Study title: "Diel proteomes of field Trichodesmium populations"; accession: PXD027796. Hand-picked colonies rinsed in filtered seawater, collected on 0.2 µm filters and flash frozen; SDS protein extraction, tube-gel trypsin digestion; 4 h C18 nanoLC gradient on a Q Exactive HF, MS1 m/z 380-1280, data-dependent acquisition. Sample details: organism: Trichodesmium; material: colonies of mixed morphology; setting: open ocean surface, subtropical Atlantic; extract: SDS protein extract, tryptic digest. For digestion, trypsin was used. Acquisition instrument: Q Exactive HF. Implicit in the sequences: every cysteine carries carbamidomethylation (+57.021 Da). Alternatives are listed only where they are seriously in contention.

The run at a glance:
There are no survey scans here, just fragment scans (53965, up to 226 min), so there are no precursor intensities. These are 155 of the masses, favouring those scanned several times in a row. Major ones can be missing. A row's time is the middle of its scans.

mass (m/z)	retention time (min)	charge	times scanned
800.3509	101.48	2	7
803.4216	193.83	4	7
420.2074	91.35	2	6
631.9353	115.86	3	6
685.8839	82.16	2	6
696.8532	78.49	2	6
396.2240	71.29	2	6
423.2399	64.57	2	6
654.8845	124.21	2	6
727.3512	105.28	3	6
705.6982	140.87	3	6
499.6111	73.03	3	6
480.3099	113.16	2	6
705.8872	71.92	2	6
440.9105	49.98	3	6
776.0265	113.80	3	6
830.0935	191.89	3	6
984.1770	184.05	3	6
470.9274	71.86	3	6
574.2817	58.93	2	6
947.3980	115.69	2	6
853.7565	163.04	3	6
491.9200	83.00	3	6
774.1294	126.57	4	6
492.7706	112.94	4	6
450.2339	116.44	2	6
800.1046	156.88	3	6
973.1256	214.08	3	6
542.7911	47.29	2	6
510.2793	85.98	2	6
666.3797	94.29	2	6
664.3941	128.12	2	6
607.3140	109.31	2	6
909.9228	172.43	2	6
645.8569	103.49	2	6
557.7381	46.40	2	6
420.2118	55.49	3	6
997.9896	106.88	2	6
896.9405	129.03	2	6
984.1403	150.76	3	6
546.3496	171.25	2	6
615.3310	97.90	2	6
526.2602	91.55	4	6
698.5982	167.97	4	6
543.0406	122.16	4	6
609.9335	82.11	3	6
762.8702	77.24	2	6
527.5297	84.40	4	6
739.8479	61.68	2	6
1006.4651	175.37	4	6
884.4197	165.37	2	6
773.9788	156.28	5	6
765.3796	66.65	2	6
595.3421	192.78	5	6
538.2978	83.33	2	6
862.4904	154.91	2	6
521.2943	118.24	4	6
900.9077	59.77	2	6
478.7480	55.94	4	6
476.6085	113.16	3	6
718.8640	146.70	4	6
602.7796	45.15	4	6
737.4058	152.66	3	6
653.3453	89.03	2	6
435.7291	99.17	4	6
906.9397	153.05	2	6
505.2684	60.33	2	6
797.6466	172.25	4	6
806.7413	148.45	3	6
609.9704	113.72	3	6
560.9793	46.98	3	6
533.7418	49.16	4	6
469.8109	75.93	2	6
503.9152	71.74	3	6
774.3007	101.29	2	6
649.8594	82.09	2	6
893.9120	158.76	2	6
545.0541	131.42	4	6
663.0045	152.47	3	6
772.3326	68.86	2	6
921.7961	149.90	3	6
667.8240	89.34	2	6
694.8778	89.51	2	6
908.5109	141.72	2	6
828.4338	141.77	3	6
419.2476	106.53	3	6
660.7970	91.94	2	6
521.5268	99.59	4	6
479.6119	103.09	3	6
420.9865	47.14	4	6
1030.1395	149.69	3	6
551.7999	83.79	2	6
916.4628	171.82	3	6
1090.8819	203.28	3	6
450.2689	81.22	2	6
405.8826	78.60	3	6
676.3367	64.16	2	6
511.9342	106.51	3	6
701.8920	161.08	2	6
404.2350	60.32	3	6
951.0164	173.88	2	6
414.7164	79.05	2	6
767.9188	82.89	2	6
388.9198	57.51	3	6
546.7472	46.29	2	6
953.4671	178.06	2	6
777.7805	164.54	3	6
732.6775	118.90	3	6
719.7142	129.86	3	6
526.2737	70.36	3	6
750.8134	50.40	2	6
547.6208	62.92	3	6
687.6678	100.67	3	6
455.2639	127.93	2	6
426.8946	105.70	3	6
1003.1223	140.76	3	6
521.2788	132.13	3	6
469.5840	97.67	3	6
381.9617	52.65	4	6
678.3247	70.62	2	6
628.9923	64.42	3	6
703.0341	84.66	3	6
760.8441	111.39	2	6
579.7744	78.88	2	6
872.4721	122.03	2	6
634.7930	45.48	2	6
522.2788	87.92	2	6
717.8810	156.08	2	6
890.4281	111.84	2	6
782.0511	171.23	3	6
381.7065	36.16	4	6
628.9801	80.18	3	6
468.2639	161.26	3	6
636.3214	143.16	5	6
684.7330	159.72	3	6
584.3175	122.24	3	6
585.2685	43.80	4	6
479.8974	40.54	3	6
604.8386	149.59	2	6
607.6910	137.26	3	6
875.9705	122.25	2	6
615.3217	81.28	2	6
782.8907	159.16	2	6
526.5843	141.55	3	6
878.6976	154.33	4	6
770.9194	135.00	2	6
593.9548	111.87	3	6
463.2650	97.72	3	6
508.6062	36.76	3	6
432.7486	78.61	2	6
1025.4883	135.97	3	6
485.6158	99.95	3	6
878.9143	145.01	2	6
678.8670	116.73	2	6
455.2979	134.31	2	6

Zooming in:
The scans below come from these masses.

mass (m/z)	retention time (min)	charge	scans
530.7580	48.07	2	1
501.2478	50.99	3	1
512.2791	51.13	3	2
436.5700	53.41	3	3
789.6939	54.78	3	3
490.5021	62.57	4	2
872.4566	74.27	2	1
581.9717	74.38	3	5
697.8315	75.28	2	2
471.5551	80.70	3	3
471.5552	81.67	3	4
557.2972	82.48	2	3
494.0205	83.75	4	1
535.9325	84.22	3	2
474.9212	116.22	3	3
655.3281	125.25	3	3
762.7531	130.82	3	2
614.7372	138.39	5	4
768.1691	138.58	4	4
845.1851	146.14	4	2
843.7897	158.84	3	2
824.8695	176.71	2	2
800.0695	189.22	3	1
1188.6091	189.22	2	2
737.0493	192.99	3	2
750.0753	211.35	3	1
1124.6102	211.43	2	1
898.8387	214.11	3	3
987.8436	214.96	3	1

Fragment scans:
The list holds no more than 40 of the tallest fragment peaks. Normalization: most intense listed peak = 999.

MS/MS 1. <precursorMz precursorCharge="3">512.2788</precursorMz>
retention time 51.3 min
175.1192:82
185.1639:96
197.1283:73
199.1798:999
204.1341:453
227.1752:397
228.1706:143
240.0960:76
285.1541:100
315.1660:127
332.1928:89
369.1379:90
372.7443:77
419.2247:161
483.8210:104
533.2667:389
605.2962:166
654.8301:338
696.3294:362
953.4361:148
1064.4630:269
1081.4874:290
Possible identities: {"LLVKQEQYNSQGK": "high, 99%"}
Peak labels: 204.1341 (y2), 332.1928 (y3), 419.2247 (y4), 533.2667 (y5), 696.3294 (y6), 953.4361 (y8), 1081.4874 (y9), 605.2962 (y10 2+), 654.8301 (y11 2+), 227.1752 (b2), 315.1660 (y3-NH3), 1064.4630 (y9-NH3), 199.1798 (a2), 228.1706 (internal-VK)

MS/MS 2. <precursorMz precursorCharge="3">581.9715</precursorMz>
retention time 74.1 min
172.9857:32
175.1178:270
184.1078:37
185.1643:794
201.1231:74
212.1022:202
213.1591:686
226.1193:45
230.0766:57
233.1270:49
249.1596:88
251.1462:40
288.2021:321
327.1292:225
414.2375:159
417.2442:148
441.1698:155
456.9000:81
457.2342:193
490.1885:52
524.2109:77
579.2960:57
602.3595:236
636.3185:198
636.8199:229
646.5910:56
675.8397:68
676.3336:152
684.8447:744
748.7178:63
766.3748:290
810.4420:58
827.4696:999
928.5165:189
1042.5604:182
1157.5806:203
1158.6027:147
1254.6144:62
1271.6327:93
Possible identities: {"VLYPNDNTPQGKELR": "high, 99%"}
Peak labels: 175.1178 (y1), 288.2021 (y2), 417.2442 (y3), 602.3595 (y5), 827.4696 (y7), 414.2375 (y7 2+), 928.5165 (y8), 1042.5604 (y9), 1157.5806 (y10), 579.2960 (y10 2+), 1271.6327 (y11), 636.3185 (y11 2+), 684.8447 (y12 2+), 456.9000 (y12 3+), 766.3748 (y13 2+), 213.1591 (b2), 810.4420 (y7-NH3), 675.8397 (y12-H2O 2+), 676.3336 (y12-NH3 2+), 185.1643 (a2), 184.1078 (internal-PN-CO), 212.1022 (internal-PN), 226.1193 (internal-PQ), 230.0766 (internal-ND), 327.1292 (internal-PND), 441.1698 (internal-PNDN), 490.1885 (internal-YPND), 636.8199 (y11 2+ M+1)

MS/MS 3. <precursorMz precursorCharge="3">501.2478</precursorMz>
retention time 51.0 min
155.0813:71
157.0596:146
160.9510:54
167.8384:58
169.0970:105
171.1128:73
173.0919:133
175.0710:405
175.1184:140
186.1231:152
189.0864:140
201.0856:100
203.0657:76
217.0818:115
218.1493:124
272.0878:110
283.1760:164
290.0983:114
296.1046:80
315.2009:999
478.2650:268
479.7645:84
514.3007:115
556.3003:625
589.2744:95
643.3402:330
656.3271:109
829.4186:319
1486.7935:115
Possible identities: {"SSDTPGKWEAQPAK": "high, 99%"}
Peak labels: 218.1493 (y2), 315.2009 (y3), 514.3007 (y5), 643.3402 (y6), 829.4186 (y7), 556.3003 (y10 2+), 175.0710 (b2), 290.0983 (b3), 157.0596 (b2-H2O), 272.0878 (b3-H2O), 155.0813 (internal-PG), 169.0970 (internal-PA), 173.0919 (internal-EA-CO), 186.1231 (internal-GK), 189.0864 (internal-DT-CO), 201.0856 (internal-EA), 203.0657 (internal-SD), 217.0818 (internal-DT), 283.1760 (internal-PGK)

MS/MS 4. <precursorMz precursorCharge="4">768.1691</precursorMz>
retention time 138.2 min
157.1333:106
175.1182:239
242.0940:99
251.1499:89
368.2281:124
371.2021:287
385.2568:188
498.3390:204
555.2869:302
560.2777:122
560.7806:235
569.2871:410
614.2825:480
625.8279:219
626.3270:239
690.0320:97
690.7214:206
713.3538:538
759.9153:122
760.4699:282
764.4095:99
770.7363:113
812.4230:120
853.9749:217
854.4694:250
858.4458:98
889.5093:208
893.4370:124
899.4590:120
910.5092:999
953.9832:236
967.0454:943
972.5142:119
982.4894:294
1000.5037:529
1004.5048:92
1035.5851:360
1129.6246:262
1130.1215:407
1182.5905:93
Possible identities: {"RVDGGEVVSTHIIARPHENLEYVLPIR": "high, 99%"}
Peak labels: 175.1182 (y1), 385.2568 (y3), 498.3390 (y4), 760.4699 (y6), 889.5093 (y7), 853.9749 (y14 2+), 910.5092 (y15 2+), 967.0454 (y16 2+), 1035.5851 (y17 2+), 690.7214 (y17 3+), 1129.6246 (y19 2+), 371.2021 (b3), 614.2825 (b6), 713.3538 (b7), 812.4230 (b8), 899.4590 (b9), 1000.5037 (b10), 569.2871 (b11 2+), 625.8279 (b12 2+), 690.0320 (b19 3+), 770.7363 (b21 3+), 368.2281 (y3-NH3), 982.4894 (b10-H2O), 560.2777 (b11-H2O 2+), 560.7806 (b11-NH3 2+), 972.5142 (a10), 251.1499 (internal-HI), 626.3270 (b12 2+ M+1), 854.4694 (y14 2+ M+1), 1130.1215 (y19 2+ M+1)

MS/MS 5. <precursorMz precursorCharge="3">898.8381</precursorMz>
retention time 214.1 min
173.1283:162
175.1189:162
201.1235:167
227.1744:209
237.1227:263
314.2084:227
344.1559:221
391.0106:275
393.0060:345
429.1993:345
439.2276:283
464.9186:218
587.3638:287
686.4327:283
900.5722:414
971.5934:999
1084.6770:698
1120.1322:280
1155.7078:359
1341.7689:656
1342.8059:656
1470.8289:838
Possible identities: {"AGQSLLIIAEDIEGEALATLVVNKAR": "fairly high, 90%"}
Peak labels: 175.1189 (y1), 587.3638 (y5), 686.4327 (y6), 900.5722 (y8), 971.5934 (y9), 1084.6770 (y10), 1155.7078 (y11), 1341.7689 (y13), 1470.8289 (y14), 344.1559 (b4), 439.2276 (b5-H2O), 173.1283 (internal-SL-CO), 201.1235 (internal-SL), 227.1744 (internal-LL), 314.2084 (internal-SLL), 429.1993 (internal-IAED)

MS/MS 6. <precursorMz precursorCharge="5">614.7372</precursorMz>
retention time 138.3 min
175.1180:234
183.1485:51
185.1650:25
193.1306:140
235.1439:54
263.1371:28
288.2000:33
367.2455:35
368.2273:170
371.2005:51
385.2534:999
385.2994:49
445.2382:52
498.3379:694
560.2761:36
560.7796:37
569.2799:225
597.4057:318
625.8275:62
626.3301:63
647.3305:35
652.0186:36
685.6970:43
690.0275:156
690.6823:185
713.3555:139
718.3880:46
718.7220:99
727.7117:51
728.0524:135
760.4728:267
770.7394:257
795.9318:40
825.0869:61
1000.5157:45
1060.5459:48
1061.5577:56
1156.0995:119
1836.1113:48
The same neutral mass as scan 4, at another charge and at about the same time. Recurring here: that scan's b11 2+, b12 2+, b19 3+, b21 3+, y1, y3, y4 and y6.
Possible identities: {"RVDGGEVVSTHIIARPHENLEYVLPIR": "high, 99%"}
Peak labels: 175.1180 (y1), 288.2000 (y2), 385.2534 (y3), 193.1306 (y3 2+), 498.3379 (y4), 597.4057 (y5), 760.4728 (y6), 371.2005 (b3), 713.3555 (b7), 1000.5157 (b10), 569.2799 (b11 2+), 625.8275 (b12 2+), 795.9318 (b15 2+), 652.0186 (b18 3+), 690.0275 (b19 3+), 727.7117 (b20 3+), 770.7394 (b21 3+), 825.0869 (b22 3+), 367.2455 (y3-H2O), 368.2273 (y3-NH3), 560.2761 (b11-H2O 2+), 560.7796 (b11-NH3 2+), 235.1439 (internal-YV-CO), 263.1371 (internal-YV), 626.3301 (b12 2+ M+1)

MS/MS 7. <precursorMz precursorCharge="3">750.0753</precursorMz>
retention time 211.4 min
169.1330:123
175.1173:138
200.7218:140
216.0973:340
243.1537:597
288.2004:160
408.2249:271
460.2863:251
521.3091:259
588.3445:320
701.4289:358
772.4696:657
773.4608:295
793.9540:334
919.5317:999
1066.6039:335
Possible identities: {"NTTPFTPPVNLFFALQATLR": "high, 99%"}
Peak labels: 175.1173 (y1), 288.2004 (y2), 460.2863 (y4), 588.3445 (y5), 701.4289 (y6), 772.4696 (y7), 919.5317 (y8), 1066.6039 (y9), 793.9540 (y14 2+), 216.0973 (b2), 408.2249 (internal-LFF), 521.3091 (internal-PPVNL)

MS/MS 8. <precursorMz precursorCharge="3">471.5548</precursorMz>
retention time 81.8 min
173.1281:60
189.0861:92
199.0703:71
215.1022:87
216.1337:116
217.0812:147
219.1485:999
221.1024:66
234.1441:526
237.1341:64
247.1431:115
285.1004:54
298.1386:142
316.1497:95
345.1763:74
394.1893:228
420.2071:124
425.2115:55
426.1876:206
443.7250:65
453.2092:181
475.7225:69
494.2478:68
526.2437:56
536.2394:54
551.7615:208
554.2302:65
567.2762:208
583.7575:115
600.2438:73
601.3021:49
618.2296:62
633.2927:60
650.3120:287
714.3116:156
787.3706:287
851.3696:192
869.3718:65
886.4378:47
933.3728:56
Possible identities: {"FVDTVHM[+15.9949]FGESK": "high, 99%"}
Peak labels: 234.1441 (y2), 420.2071 (y4), 567.2762 (y5), 714.3116 (y6), 851.3696 (y7), 426.1876 (y7 2+), 475.7225 (y8 2+), 526.2437 (y9 2+), 583.7575 (y10 2+), 633.2927 (y11 2+), 247.1431 (b2), 216.1337 (y2-H2O), 345.1763 (y3-H2O), 650.3120 (y6-CH4SO), 787.3706 (y7-CH4SO), 394.1893 (y7-CH4SO 2+), 886.4378 (y8-CH4SO), 443.7250 (y8-CH4SO 2+), 494.2478 (y9-CH4SO 2+), 551.7615 (y10-CH4SO 2+), 219.1485 (a2), 189.0861 (internal-DT-CO), 199.0703 (internal-DT-H2O), 215.1022 (internal-VD), 217.0812 (internal-DT), 237.1341 (internal-VH), 285.1004 (internal-HM[+15.9949]), 298.1386 (internal-VDT-H2O), 316.1497 (internal-VDT), 453.2092 (internal-DTVH)

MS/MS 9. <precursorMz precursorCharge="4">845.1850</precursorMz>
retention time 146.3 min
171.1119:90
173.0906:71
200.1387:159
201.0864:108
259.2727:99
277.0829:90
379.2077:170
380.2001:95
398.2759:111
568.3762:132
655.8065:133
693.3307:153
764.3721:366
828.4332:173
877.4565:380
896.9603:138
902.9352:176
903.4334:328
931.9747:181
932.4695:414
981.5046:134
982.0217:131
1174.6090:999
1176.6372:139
Possible identities: {"AKVVGIDLGTTNSCVAVM[+15.9949]EGGKPTVIANAEGFR": "fairly high, 90%"}
Peak labels: 379.2077 (y3), 693.3307 (y6), 764.3721 (y7), 877.4565 (y8), 1174.6090 (y11), 931.9747 (y18 2+), 200.1387 (b2), 398.2759 (b4), 568.3762 (b6), 981.5046 (b19 2+), 171.1119 (internal-GI), 173.0906 (internal-AE-CO), 201.0864 (internal-AE), 277.0829 (internal-M[+15.9949]E)

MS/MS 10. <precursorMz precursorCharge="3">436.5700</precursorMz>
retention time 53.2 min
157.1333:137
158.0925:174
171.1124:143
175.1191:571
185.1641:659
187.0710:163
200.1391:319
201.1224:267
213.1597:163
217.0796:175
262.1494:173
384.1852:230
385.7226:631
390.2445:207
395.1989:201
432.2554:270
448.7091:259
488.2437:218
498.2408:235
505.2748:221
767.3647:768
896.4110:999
Possible identities: {"AKIVEFDDKSR": "high, 99%"}
Peak labels: 175.1191 (y1), 262.1494 (y2), 390.2445 (y3), 505.2748 (y4), 767.3647 (y6), 384.1852 (y6 2+), 896.4110 (y7), 448.7091 (y7 2+), 498.2408 (y8 2+), 200.1391 (b2), 158.0925 (y1-NH3), 488.2437 (y4-NH3), 185.1641 (internal-IV-CO), 213.1597 (internal-IV)

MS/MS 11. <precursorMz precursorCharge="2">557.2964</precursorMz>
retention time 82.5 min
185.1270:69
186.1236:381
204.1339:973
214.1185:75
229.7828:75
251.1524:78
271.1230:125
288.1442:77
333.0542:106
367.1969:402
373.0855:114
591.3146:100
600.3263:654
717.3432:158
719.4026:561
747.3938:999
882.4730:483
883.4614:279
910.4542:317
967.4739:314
Possible identities: {"MRQIAFYGK": "high, 98%"}
Peak labels: 204.1339 (y2), 367.1969 (y3), 288.1442 (b2), 600.3263 (b5), 747.3938 (b6), 910.4542 (b7), 967.4739 (b8), 186.1236 (y2-H2O), 271.1230 (b2-NH3), 719.4026 (a6), 185.1270 (internal-IA)

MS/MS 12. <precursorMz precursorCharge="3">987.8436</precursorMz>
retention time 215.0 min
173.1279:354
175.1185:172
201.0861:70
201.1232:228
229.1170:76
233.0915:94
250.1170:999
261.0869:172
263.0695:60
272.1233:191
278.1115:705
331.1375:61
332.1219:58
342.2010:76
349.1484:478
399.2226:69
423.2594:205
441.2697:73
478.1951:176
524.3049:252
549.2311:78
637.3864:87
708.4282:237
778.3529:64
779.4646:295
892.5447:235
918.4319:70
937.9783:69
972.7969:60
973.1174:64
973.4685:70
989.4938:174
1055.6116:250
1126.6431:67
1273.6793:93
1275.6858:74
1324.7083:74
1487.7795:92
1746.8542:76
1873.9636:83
Possible identities: {"NYAEAVDLIVKEEVDM[+15.9949]AYLAALTYIK": "high, 99%"}
Peak labels: 423.2594 (y3), 524.3049 (y4), 637.3864 (y5), 708.4282 (y6), 779.4646 (y7), 892.5447 (y8), 1055.6116 (y9), 1126.6431 (y10), 1273.6793 (y11), 1487.7795 (y13), 1873.9636 (y16), 278.1115 (b2), 349.1484 (b3), 478.1951 (b4), 549.2311 (b5), 989.4938 (b9), 918.4319 (b16 2+), 1324.7083 (y12-CH4SO), 261.0869 (b2-NH3), 331.1375 (b3-H2O), 332.1219 (b3-NH3), 250.1170 (a2), 201.0861 (internal-AE), 201.1232 (internal-DL-CO), 229.1170 (internal-DL), 263.0695 (internal-DM[+15.9949]), 272.1233 (internal-AEA), 342.2010 (internal-DLI), 399.2226 (internal-AVDL), 441.2697 (internal-VDLI)

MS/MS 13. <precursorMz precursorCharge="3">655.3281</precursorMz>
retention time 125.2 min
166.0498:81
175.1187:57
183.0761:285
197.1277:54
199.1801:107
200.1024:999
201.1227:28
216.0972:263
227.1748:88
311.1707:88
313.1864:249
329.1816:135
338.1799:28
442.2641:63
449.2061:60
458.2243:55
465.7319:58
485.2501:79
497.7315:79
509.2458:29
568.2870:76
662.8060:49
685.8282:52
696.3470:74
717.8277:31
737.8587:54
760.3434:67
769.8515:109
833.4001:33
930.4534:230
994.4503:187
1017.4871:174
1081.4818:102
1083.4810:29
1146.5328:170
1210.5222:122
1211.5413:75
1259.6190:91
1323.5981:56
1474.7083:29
Possible identities: {"AQIISQLESPHQM[+15.9949]FYR": "high, 99%"}
Peak labels: 175.1187 (y1), 338.1799 (y2), 485.2501 (y3), 760.3434 (y5), 449.2061 (y6 2+), 994.4503 (y7), 497.7315 (y7 2+), 1081.4818 (y8), 1210.5222 (y9), 1323.5981 (y10), 769.8515 (y12 2+), 200.1024 (b2), 313.1864 (b3), 568.2870 (y4-CH4SO), 696.3470 (y5-CH4SO), 833.4001 (y6-CH4SO), 930.4534 (y7-CH4SO), 465.7319 (y7-CH4SO 2+), 1017.4871 (y8-CH4SO), 1146.5328 (y9-CH4SO), 1259.6190 (y10-CH4SO), 717.8277 (y11-NH3 2+), 1474.7083 (y12-CH4SO), 737.8587 (y12-CH4SO 2+), 183.0761 (b2-NH3), 199.1801 (internal-II-CO), 201.1227 (internal-IS), 216.0972 (internal-SQ), 227.1748 (internal-II), 311.1707 (internal-ISQ-H2O), 329.1816 (internal-ISQ), 442.2641 (internal-QIIS), 458.2243 (internal-SQLE)

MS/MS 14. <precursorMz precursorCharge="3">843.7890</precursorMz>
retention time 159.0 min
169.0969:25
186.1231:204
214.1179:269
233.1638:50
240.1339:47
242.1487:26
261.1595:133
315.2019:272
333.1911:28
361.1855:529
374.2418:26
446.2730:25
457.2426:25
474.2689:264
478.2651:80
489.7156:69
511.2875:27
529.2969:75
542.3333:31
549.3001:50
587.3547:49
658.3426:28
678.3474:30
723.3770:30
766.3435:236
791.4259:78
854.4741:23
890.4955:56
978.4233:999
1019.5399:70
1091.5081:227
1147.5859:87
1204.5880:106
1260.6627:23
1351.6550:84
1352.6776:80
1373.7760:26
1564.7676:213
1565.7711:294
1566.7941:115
Possible identities: unidentified

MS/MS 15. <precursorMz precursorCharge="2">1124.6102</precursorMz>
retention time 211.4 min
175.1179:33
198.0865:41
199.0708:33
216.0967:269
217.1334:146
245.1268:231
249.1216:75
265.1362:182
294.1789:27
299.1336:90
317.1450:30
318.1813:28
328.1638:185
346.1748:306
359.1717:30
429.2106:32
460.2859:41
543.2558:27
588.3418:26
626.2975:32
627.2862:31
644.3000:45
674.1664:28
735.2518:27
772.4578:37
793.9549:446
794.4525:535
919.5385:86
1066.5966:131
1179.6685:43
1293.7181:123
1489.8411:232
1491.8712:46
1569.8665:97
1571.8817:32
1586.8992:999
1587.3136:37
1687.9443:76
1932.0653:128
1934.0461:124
The same neutral mass as scan 7, in a different charge state and at about the same time. The peaks in common include scan 7's b2, y1, y4, y5, y7, y8, y9 and y14 2+.
Possible identities: {"NTTPFTPPVNLFFALQATLR": "high, 99%"}
Peak labels: 175.1179 (y1), 460.2859 (y4), 588.3418 (y5), 772.4578 (y7), 919.5385 (y8), 1066.5966 (y9), 1179.6685 (y10), 1293.7181 (y11), 1489.8411 (y13), 1586.8992 (y14), 793.9549 (y14 2+), 1687.9443 (y15), 1932.0653 (y17), 216.0967 (b2), 317.1450 (b3), 1569.8665 (y14-NH3), 198.0865 (b2-H2O), 199.0708 (b2-NH3), 299.1336 (b3-H2O), 543.2558 (b5-H2O), 644.3000 (b6-H2O), 217.1334 (internal-PF-CO), 245.1268 (internal-PF), 249.1216 (internal-FT), 294.1789 (internal-PPV), 328.1638 (internal-TPF-H2O), 346.1748 (internal-TPF), 794.4525 (y14 2+ M+1)

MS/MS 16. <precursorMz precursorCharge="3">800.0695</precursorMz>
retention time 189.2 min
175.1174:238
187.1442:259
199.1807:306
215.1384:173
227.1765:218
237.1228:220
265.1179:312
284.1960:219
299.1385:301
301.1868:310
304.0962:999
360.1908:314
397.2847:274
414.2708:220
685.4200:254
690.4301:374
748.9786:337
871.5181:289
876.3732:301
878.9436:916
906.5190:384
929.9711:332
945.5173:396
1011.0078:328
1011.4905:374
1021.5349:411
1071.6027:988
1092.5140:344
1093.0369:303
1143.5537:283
Possible identities: {"LTYYTPDYIPKDTDLLAAFR, carrying a sodium ion in place of a proton (+21.982 Da) at an undetermined site": "low, 40%"}
Peak labels: 175.1174 (y1), 690.4301 (y6), 906.5190 (y8), 1021.5349 (y9), 878.9436 (y15 2+), 1011.0078 (y17 2+), 1092.5140 (y18 2+), 215.1384 (b2), 876.3732 (b7), 360.1908 (b3-H2O), 187.1442 (a2)

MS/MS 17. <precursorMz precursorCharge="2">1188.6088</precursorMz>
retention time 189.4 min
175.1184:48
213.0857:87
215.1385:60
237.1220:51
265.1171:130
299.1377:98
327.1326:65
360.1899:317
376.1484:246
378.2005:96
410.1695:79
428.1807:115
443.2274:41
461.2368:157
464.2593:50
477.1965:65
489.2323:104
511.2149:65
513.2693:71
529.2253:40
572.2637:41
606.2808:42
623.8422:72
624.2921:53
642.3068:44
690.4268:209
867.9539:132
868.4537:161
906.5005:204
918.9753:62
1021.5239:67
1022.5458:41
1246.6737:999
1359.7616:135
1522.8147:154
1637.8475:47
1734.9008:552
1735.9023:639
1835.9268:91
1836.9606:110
Possible identities: {"LTYYTPDYIPKDTDLLAAFR": "high, 99%"}
Peak labels: 175.1184 (y1), 464.2593 (y4), 690.4268 (y6), 906.5005 (y8), 1021.5239 (y9), 1246.6737 (y11), 623.8422 (y11 2+), 1359.7616 (y12), 1522.8147 (y13), 1637.8475 (y14), 1734.9008 (y15), 867.9539 (y15 2+), 215.1385 (b2), 378.2005 (b3), 642.3068 (b5), 360.1899 (b3-H2O), 213.0857 (internal-PD), 237.1220 (internal-TY-CO), 265.1171 (internal-TY), 299.1377 (internal-YY-CO), 327.1326 (internal-YY), 376.1484 (internal-PDY), 410.1695 (internal-TYY-H2O), 428.1807 (internal-TYY), 477.1965 (internal-YTPD), 489.2323 (internal-PDYI), 529.2253 (internal-TYYT), 868.4537 (y15 2+ M+1), 1735.9023 (y15 M+1)

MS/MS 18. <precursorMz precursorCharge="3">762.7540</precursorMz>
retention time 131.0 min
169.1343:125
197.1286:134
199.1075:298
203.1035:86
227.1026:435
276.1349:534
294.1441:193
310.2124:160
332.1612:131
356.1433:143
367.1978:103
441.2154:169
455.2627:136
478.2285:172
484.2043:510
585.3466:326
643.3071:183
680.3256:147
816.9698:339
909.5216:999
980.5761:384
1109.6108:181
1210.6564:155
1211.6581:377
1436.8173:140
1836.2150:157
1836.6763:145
Possible identities: {"VAPEEQPVLLTEAPLNPKANR": "fairly high, 90%"}
Peak labels: 585.3466 (y5), 909.5216 (y8), 455.2627 (y8 2+), 980.5761 (y9), 1109.6108 (y10), 1210.6564 (y11), 1436.8173 (y13), 816.9698 (y15 2+), 310.2124 (internal-PVL), 356.1433 (internal-PEE), 484.2043 (internal-PEEQ), 680.3256 (internal-PEEQPV)

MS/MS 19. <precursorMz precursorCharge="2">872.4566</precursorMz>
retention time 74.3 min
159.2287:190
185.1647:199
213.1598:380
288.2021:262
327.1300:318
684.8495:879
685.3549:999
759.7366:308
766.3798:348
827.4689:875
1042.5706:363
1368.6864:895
Same neutral mass as scan 2, at another charge and at about the same time. Recurring here: that scan's b2, y2, y7, y9, y12 2+ and y13 2+.
Possible identities: {"VLYPNDNTPQGKELR": "fairly high, 90%"}
Peak labels: 288.2021 (y2), 827.4689 (y7), 1042.5706 (y9), 1368.6864 (y12), 684.8495 (y12 2+), 766.3798 (y13 2+), 213.1598 (b2), 185.1647 (a2), 327.1300 (internal-PND), 685.3549 (y12 2+ M+1)

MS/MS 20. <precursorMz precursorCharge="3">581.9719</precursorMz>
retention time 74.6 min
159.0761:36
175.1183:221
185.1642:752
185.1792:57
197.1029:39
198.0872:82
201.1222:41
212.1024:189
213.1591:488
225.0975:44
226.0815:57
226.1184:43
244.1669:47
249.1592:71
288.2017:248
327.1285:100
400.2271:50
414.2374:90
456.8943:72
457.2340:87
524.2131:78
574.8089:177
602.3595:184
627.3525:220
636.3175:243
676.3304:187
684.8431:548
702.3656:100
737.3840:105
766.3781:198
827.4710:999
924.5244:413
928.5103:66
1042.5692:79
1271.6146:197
The same precursor as scan 2. Recurring here: that scan's y5, y7, y7 2+, y8, y9, y11 2+, y12 2+ and y13 2+.
Possible identities: {"VLYPNDNTPQGKELR": "high, 99%"}
Peak labels: 175.1183 (y1), 288.2017 (y2), 602.3595 (y5), 827.4710 (y7), 414.2374 (y7 2+), 928.5103 (y8), 1042.5692 (y9), 636.3175 (y11 2+), 684.8431 (y12 2+), 766.3781 (y13 2+), 213.1591 (b2), 676.3304 (y12-NH3 2+), 185.1642 (a2), 212.1024 (internal-PN), 226.1184 (internal-PQ), 327.1285 (internal-PND)

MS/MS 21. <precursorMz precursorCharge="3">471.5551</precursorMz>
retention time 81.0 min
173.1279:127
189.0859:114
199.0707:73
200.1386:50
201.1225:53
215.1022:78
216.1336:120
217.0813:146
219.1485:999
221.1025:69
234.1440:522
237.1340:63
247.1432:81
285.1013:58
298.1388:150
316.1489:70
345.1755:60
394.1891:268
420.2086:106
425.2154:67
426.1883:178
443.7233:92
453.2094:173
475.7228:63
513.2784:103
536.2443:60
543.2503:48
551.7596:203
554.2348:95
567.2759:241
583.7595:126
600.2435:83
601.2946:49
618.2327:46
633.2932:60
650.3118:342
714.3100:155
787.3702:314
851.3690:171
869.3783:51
Same precursor as scan 8. The peaks in common include scan 8's y4, y5, y6, y7, y7 2+, y8 2+, y10 2+ and y11 2+.
Possible identities: {"FVDTVHM[+15.9949]FGESK": "high, 99%"}
Peak labels: 234.1440 (y2), 420.2086 (y4), 567.2759 (y5), 714.3100 (y6), 851.3690 (y7), 426.1883 (y7 2+), 475.7228 (y8 2+), 583.7595 (y10 2+), 633.2932 (y11 2+), 247.1432 (b2), 216.1336 (y2-H2O), 345.1755 (y3-H2O), 650.3118 (y6-CH4SO), 787.3702 (y7-CH4SO), 394.1891 (y7-CH4SO 2+), 443.7233 (y8-CH4SO 2+), 551.7596 (y10-CH4SO 2+), 601.2946 (y11-CH4SO 2+), 219.1485 (a2), 173.1279 (internal-TV-CO), 189.0859 (internal-DT-CO), 199.0707 (internal-DT-H2O), 201.1225 (internal-TV), 215.1022 (internal-VD), 217.0813 (internal-DT), 237.1340 (internal-VH), 285.1013 (internal-HM[+15.9949]), 298.1388 (internal-VDT-H2O), 316.1489 (internal-VDT), 453.2094 (internal-DTVH)

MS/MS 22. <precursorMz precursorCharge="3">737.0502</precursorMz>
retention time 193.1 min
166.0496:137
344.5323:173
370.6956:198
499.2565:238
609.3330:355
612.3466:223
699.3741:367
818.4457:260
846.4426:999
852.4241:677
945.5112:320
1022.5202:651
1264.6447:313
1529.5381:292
Possible identities: {"RNEVLSFVNQGLQDFSISR": "fairly high, 90%"}
Peak labels: 609.3330 (y5), 852.4241 (y7), 1022.5202 (y9), 499.2565 (b4), 612.3466 (b5), 699.3741 (b6), 846.4426 (b7), 945.5112 (b8), 818.4457 (a7)

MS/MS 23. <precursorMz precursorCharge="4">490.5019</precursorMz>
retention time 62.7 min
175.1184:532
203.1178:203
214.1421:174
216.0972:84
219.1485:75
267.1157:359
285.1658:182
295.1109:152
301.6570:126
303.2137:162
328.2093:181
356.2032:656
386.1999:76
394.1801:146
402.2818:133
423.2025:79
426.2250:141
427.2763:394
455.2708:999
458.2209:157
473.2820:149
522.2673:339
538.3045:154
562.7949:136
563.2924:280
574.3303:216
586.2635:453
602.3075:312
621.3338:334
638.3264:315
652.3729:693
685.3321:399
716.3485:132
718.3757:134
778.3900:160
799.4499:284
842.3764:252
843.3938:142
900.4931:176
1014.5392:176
Possible identities: {"RQAVM[+15.9949]NTQNTFYSVKR": "high, 99%"}
Peak labels: 175.1184 (y1), 303.2137 (y2), 402.2818 (y3), 652.3729 (y5), 799.4499 (y6), 900.4931 (y7), 1014.5392 (y8), 285.1658 (b2), 356.2032 (b3), 455.2708 (b4), 602.3075 (b5), 301.6570 (b5 2+), 716.3485 (b6), 562.7949 (y9-H2O 2+), 563.2924 (y9-NH3 2+), 538.3045 (b5-CH4SO), 328.2093 (a3), 427.2763 (a4), 216.0972 (internal-NT)

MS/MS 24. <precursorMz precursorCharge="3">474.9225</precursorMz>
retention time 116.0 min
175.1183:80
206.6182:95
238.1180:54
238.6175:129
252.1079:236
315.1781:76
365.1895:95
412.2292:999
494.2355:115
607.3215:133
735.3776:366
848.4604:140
Possible identities: {"HNIEIAGLVPGM[+15.9949]R": "high, 98%"}
Peak labels: 175.1183 (y1), 238.6175 (y4 2+), 252.1079 (b2), 365.1895 (b3), 494.2355 (b4), 607.3215 (b5), 735.3776 (b7), 848.4604 (b8), 315.1781 (y3-CH4SO), 412.2292 (y4-CH4SO), 206.6182 (y4-CH4SO 2+)

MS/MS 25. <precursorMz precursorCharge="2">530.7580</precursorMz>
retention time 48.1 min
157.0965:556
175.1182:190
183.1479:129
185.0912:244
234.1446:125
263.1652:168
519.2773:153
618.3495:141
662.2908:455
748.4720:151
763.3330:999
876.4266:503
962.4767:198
Possible identities: {"SPLTCE[+14.0157]SPR": "medium, 80%"}
Peak labels: 175.1182 (y1), 662.2908 (y5), 763.3330 (y6), 876.4266 (y7), 185.0912 (b2), 157.0965 (a2)

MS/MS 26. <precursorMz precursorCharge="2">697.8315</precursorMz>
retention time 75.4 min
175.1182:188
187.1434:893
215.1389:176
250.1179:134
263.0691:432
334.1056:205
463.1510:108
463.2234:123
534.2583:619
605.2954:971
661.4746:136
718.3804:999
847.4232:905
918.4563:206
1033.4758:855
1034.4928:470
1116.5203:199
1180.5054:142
Possible identities: {"TLM[+15.9949]DAELAASNSR": "high, 99%"}
Peak labels: 175.1182 (y1), 463.2234 (y4), 534.2583 (y5), 605.2954 (y6), 718.3804 (y7), 847.4232 (y8), 918.4563 (y9), 1033.4758 (y10), 1180.5054 (y11), 215.1389 (b2), 1116.5203 (y11-CH4SO), 187.1434 (a2), 263.0691 (internal-M[+15.9949]D), 334.1056 (internal-M[+15.9949]DA)

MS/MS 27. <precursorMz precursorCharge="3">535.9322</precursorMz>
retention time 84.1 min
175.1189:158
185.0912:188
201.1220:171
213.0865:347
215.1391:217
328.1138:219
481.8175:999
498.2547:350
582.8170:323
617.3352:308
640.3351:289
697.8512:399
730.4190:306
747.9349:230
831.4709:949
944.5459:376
Possible identities: {"GGPDDGYLTIQRGEK": "high, 99%"}
Peak labels: 617.3352 (y5), 730.4190 (y6), 831.4709 (y7), 944.5459 (y8), 582.8170 (y10 2+), 640.3351 (y11 2+), 697.8512 (y12 2+), 185.0912 (internal-PD-CO), 213.0865 (internal-PD), 215.1391 (internal-LT), 328.1138 (internal-PDD)

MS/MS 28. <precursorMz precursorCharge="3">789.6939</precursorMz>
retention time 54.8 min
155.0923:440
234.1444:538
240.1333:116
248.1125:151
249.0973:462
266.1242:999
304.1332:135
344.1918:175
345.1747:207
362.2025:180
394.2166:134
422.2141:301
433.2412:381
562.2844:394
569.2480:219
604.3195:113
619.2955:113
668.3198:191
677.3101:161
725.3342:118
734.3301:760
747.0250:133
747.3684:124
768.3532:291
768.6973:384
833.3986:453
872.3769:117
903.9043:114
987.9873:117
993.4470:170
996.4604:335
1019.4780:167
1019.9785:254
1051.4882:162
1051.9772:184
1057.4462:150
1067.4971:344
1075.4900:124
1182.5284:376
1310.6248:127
Possible identities: {"HQGVM[+15.9949]VGM[+15.9949]GQKDAYVGDEAQSK": "high, 99%"}
Peak labels: 234.1444 (y2), 362.2025 (y3), 433.2412 (y4), 562.2844 (y5), 677.3101 (y6), 734.3301 (y7), 833.3986 (y8), 996.4604 (y9), 1067.4971 (y10), 1182.5284 (y11), 1310.6248 (y12), 1051.4882 (y20 2+), 266.1242 (b2), 422.2141 (b4), 569.2480 (b5), 668.3198 (b6), 725.3342 (b7), 872.3769 (b8), 1057.4462 (b10), 344.1918 (y3-H2O), 345.1747 (y3-NH3), 1019.4780 (y20-CH4SO 2+), 248.1125 (b2-H2O), 249.0973 (b2-NH3), 604.3195 (b6-CH4SO), 394.2166 (a4), 304.1332 (internal-GVM[+15.9949]), 1019.9785 (y20-CH4SO 2+ M+1)

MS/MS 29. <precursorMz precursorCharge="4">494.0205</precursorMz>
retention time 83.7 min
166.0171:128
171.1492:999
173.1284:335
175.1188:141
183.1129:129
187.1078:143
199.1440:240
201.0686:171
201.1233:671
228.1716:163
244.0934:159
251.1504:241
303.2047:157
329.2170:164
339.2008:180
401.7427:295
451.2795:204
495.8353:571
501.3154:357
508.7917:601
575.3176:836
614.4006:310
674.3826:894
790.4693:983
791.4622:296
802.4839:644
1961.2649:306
Possible identities: {"VKTVEGDDIDVKVSNAGVK": "fairly high, 90%"}
Peak labels: 303.2047 (y3), 575.3176 (y6), 674.3826 (y7), 802.4839 (y8), 401.7427 (y8 2+), 451.2795 (y9 2+), 508.7917 (y10 2+), 228.1716 (b2), 329.2170 (b3)

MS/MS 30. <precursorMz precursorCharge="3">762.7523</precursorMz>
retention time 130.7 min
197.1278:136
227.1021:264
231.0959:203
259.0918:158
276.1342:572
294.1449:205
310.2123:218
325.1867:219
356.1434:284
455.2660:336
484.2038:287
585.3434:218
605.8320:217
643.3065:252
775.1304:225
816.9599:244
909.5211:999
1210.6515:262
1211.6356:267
The same precursor as scan 18 and at about the same time. Shared peaks include that scan's y5, y8, y8 2+ and y11.
Possible identities: {"VAPEEQPVLLTEAPLNPKANR": "low, 60%"}
Peak labels: 585.3434 (y5), 909.5211 (y8), 455.2660 (y8 2+), 1210.6515 (y11), 605.8320 (y11 2+), 197.1278 (internal-PV), 227.1021 (internal-PE), 231.0959 (internal-TE), 259.0918 (internal-EE), 310.2123 (internal-PVL), 325.1867 (internal-QPV), 356.1434 (internal-PEE), 484.2038 (internal-PEEQ)

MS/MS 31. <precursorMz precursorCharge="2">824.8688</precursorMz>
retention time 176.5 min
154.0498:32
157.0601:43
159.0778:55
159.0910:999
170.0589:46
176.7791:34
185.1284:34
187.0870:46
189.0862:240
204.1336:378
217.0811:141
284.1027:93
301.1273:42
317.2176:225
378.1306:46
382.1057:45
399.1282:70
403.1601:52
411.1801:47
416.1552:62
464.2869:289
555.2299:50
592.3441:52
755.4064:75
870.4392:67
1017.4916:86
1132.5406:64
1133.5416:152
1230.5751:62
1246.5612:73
Possible identities: {"SEWNDFDYQFLGK": "high, 99%"}
Peak labels: 204.1336 (y2), 317.2176 (y3), 464.2869 (y4), 592.3441 (y5), 755.4064 (y6), 870.4392 (y7), 1017.4916 (y8), 1246.5612 (y10), 217.0811 (b2), 403.1601 (b3), 189.0862 (a2), 301.1273 (internal-WN), 378.1306 (internal-DFD), 416.1552 (internal-WND), 159.0910 (immonium W)

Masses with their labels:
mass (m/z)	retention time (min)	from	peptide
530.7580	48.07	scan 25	SPLTCE[+14.0157]SPR (uncertain)
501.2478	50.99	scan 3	SSDTPGKWEAQPAK
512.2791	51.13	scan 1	LLVKQEQYNSQGK
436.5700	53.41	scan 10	AKIVEFDDKSR
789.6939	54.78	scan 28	HQGVM[+15.9949]VGM[+15.9949]GQKDAYVGDEAQSK
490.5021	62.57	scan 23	RQAVM[+15.9949]NTQNTFYSVKR
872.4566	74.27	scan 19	VLYPNDNTPQGKELR
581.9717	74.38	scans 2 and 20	VLYPNDNTPQGKELR
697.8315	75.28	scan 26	TLM[+15.9949]DAELAASNSR
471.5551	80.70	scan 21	FVDTVHM[+15.9949]FGESK
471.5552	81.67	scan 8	FVDTVHM[+15.9949]FGESK
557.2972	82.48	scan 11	MRQIAFYGK
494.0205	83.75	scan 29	VKTVEGDDIDVKVSNAGVK
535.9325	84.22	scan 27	GGPDDGYLTIQRGEK
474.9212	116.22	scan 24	HNIEIAGLVPGM[+15.9949]R
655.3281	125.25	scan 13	AQIISQLESPHQM[+15.9949]FYR
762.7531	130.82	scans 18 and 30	VAPEEQPVLLTEAPLNPKANR
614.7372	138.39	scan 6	RVDGGEVVSTHIIARPHENLEYVLPIR
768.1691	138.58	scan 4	RVDGGEVVSTHIIARPHENLEYVLPIR
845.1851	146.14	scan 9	AKVVGIDLGTTNSCVAVM[+15.9949]EGGKPTVIANAEGFR
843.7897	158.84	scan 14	not assigned
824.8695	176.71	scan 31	SEWNDFDYQFLGK
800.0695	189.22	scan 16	LTYYTPDYIPKDTDLLAAFR and a sodium ion in place of a proton (+21.982 Da), position not fixed by the fragments (only a guess)
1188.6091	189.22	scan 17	LTYYTPDYIPKDTDLLAAFR
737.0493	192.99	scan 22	RNEVLSFVNQGLQDFSISR
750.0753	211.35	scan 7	NTTPFTPPVNLFFALQATLR
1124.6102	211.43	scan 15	NTTPFTPPVNLFFALQATLR
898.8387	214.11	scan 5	AGQSLLIIAEDIEGEALATLVVNKAR
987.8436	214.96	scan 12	NYAEAVDLIVKEEVDM[+15.9949]AYLAALTYIK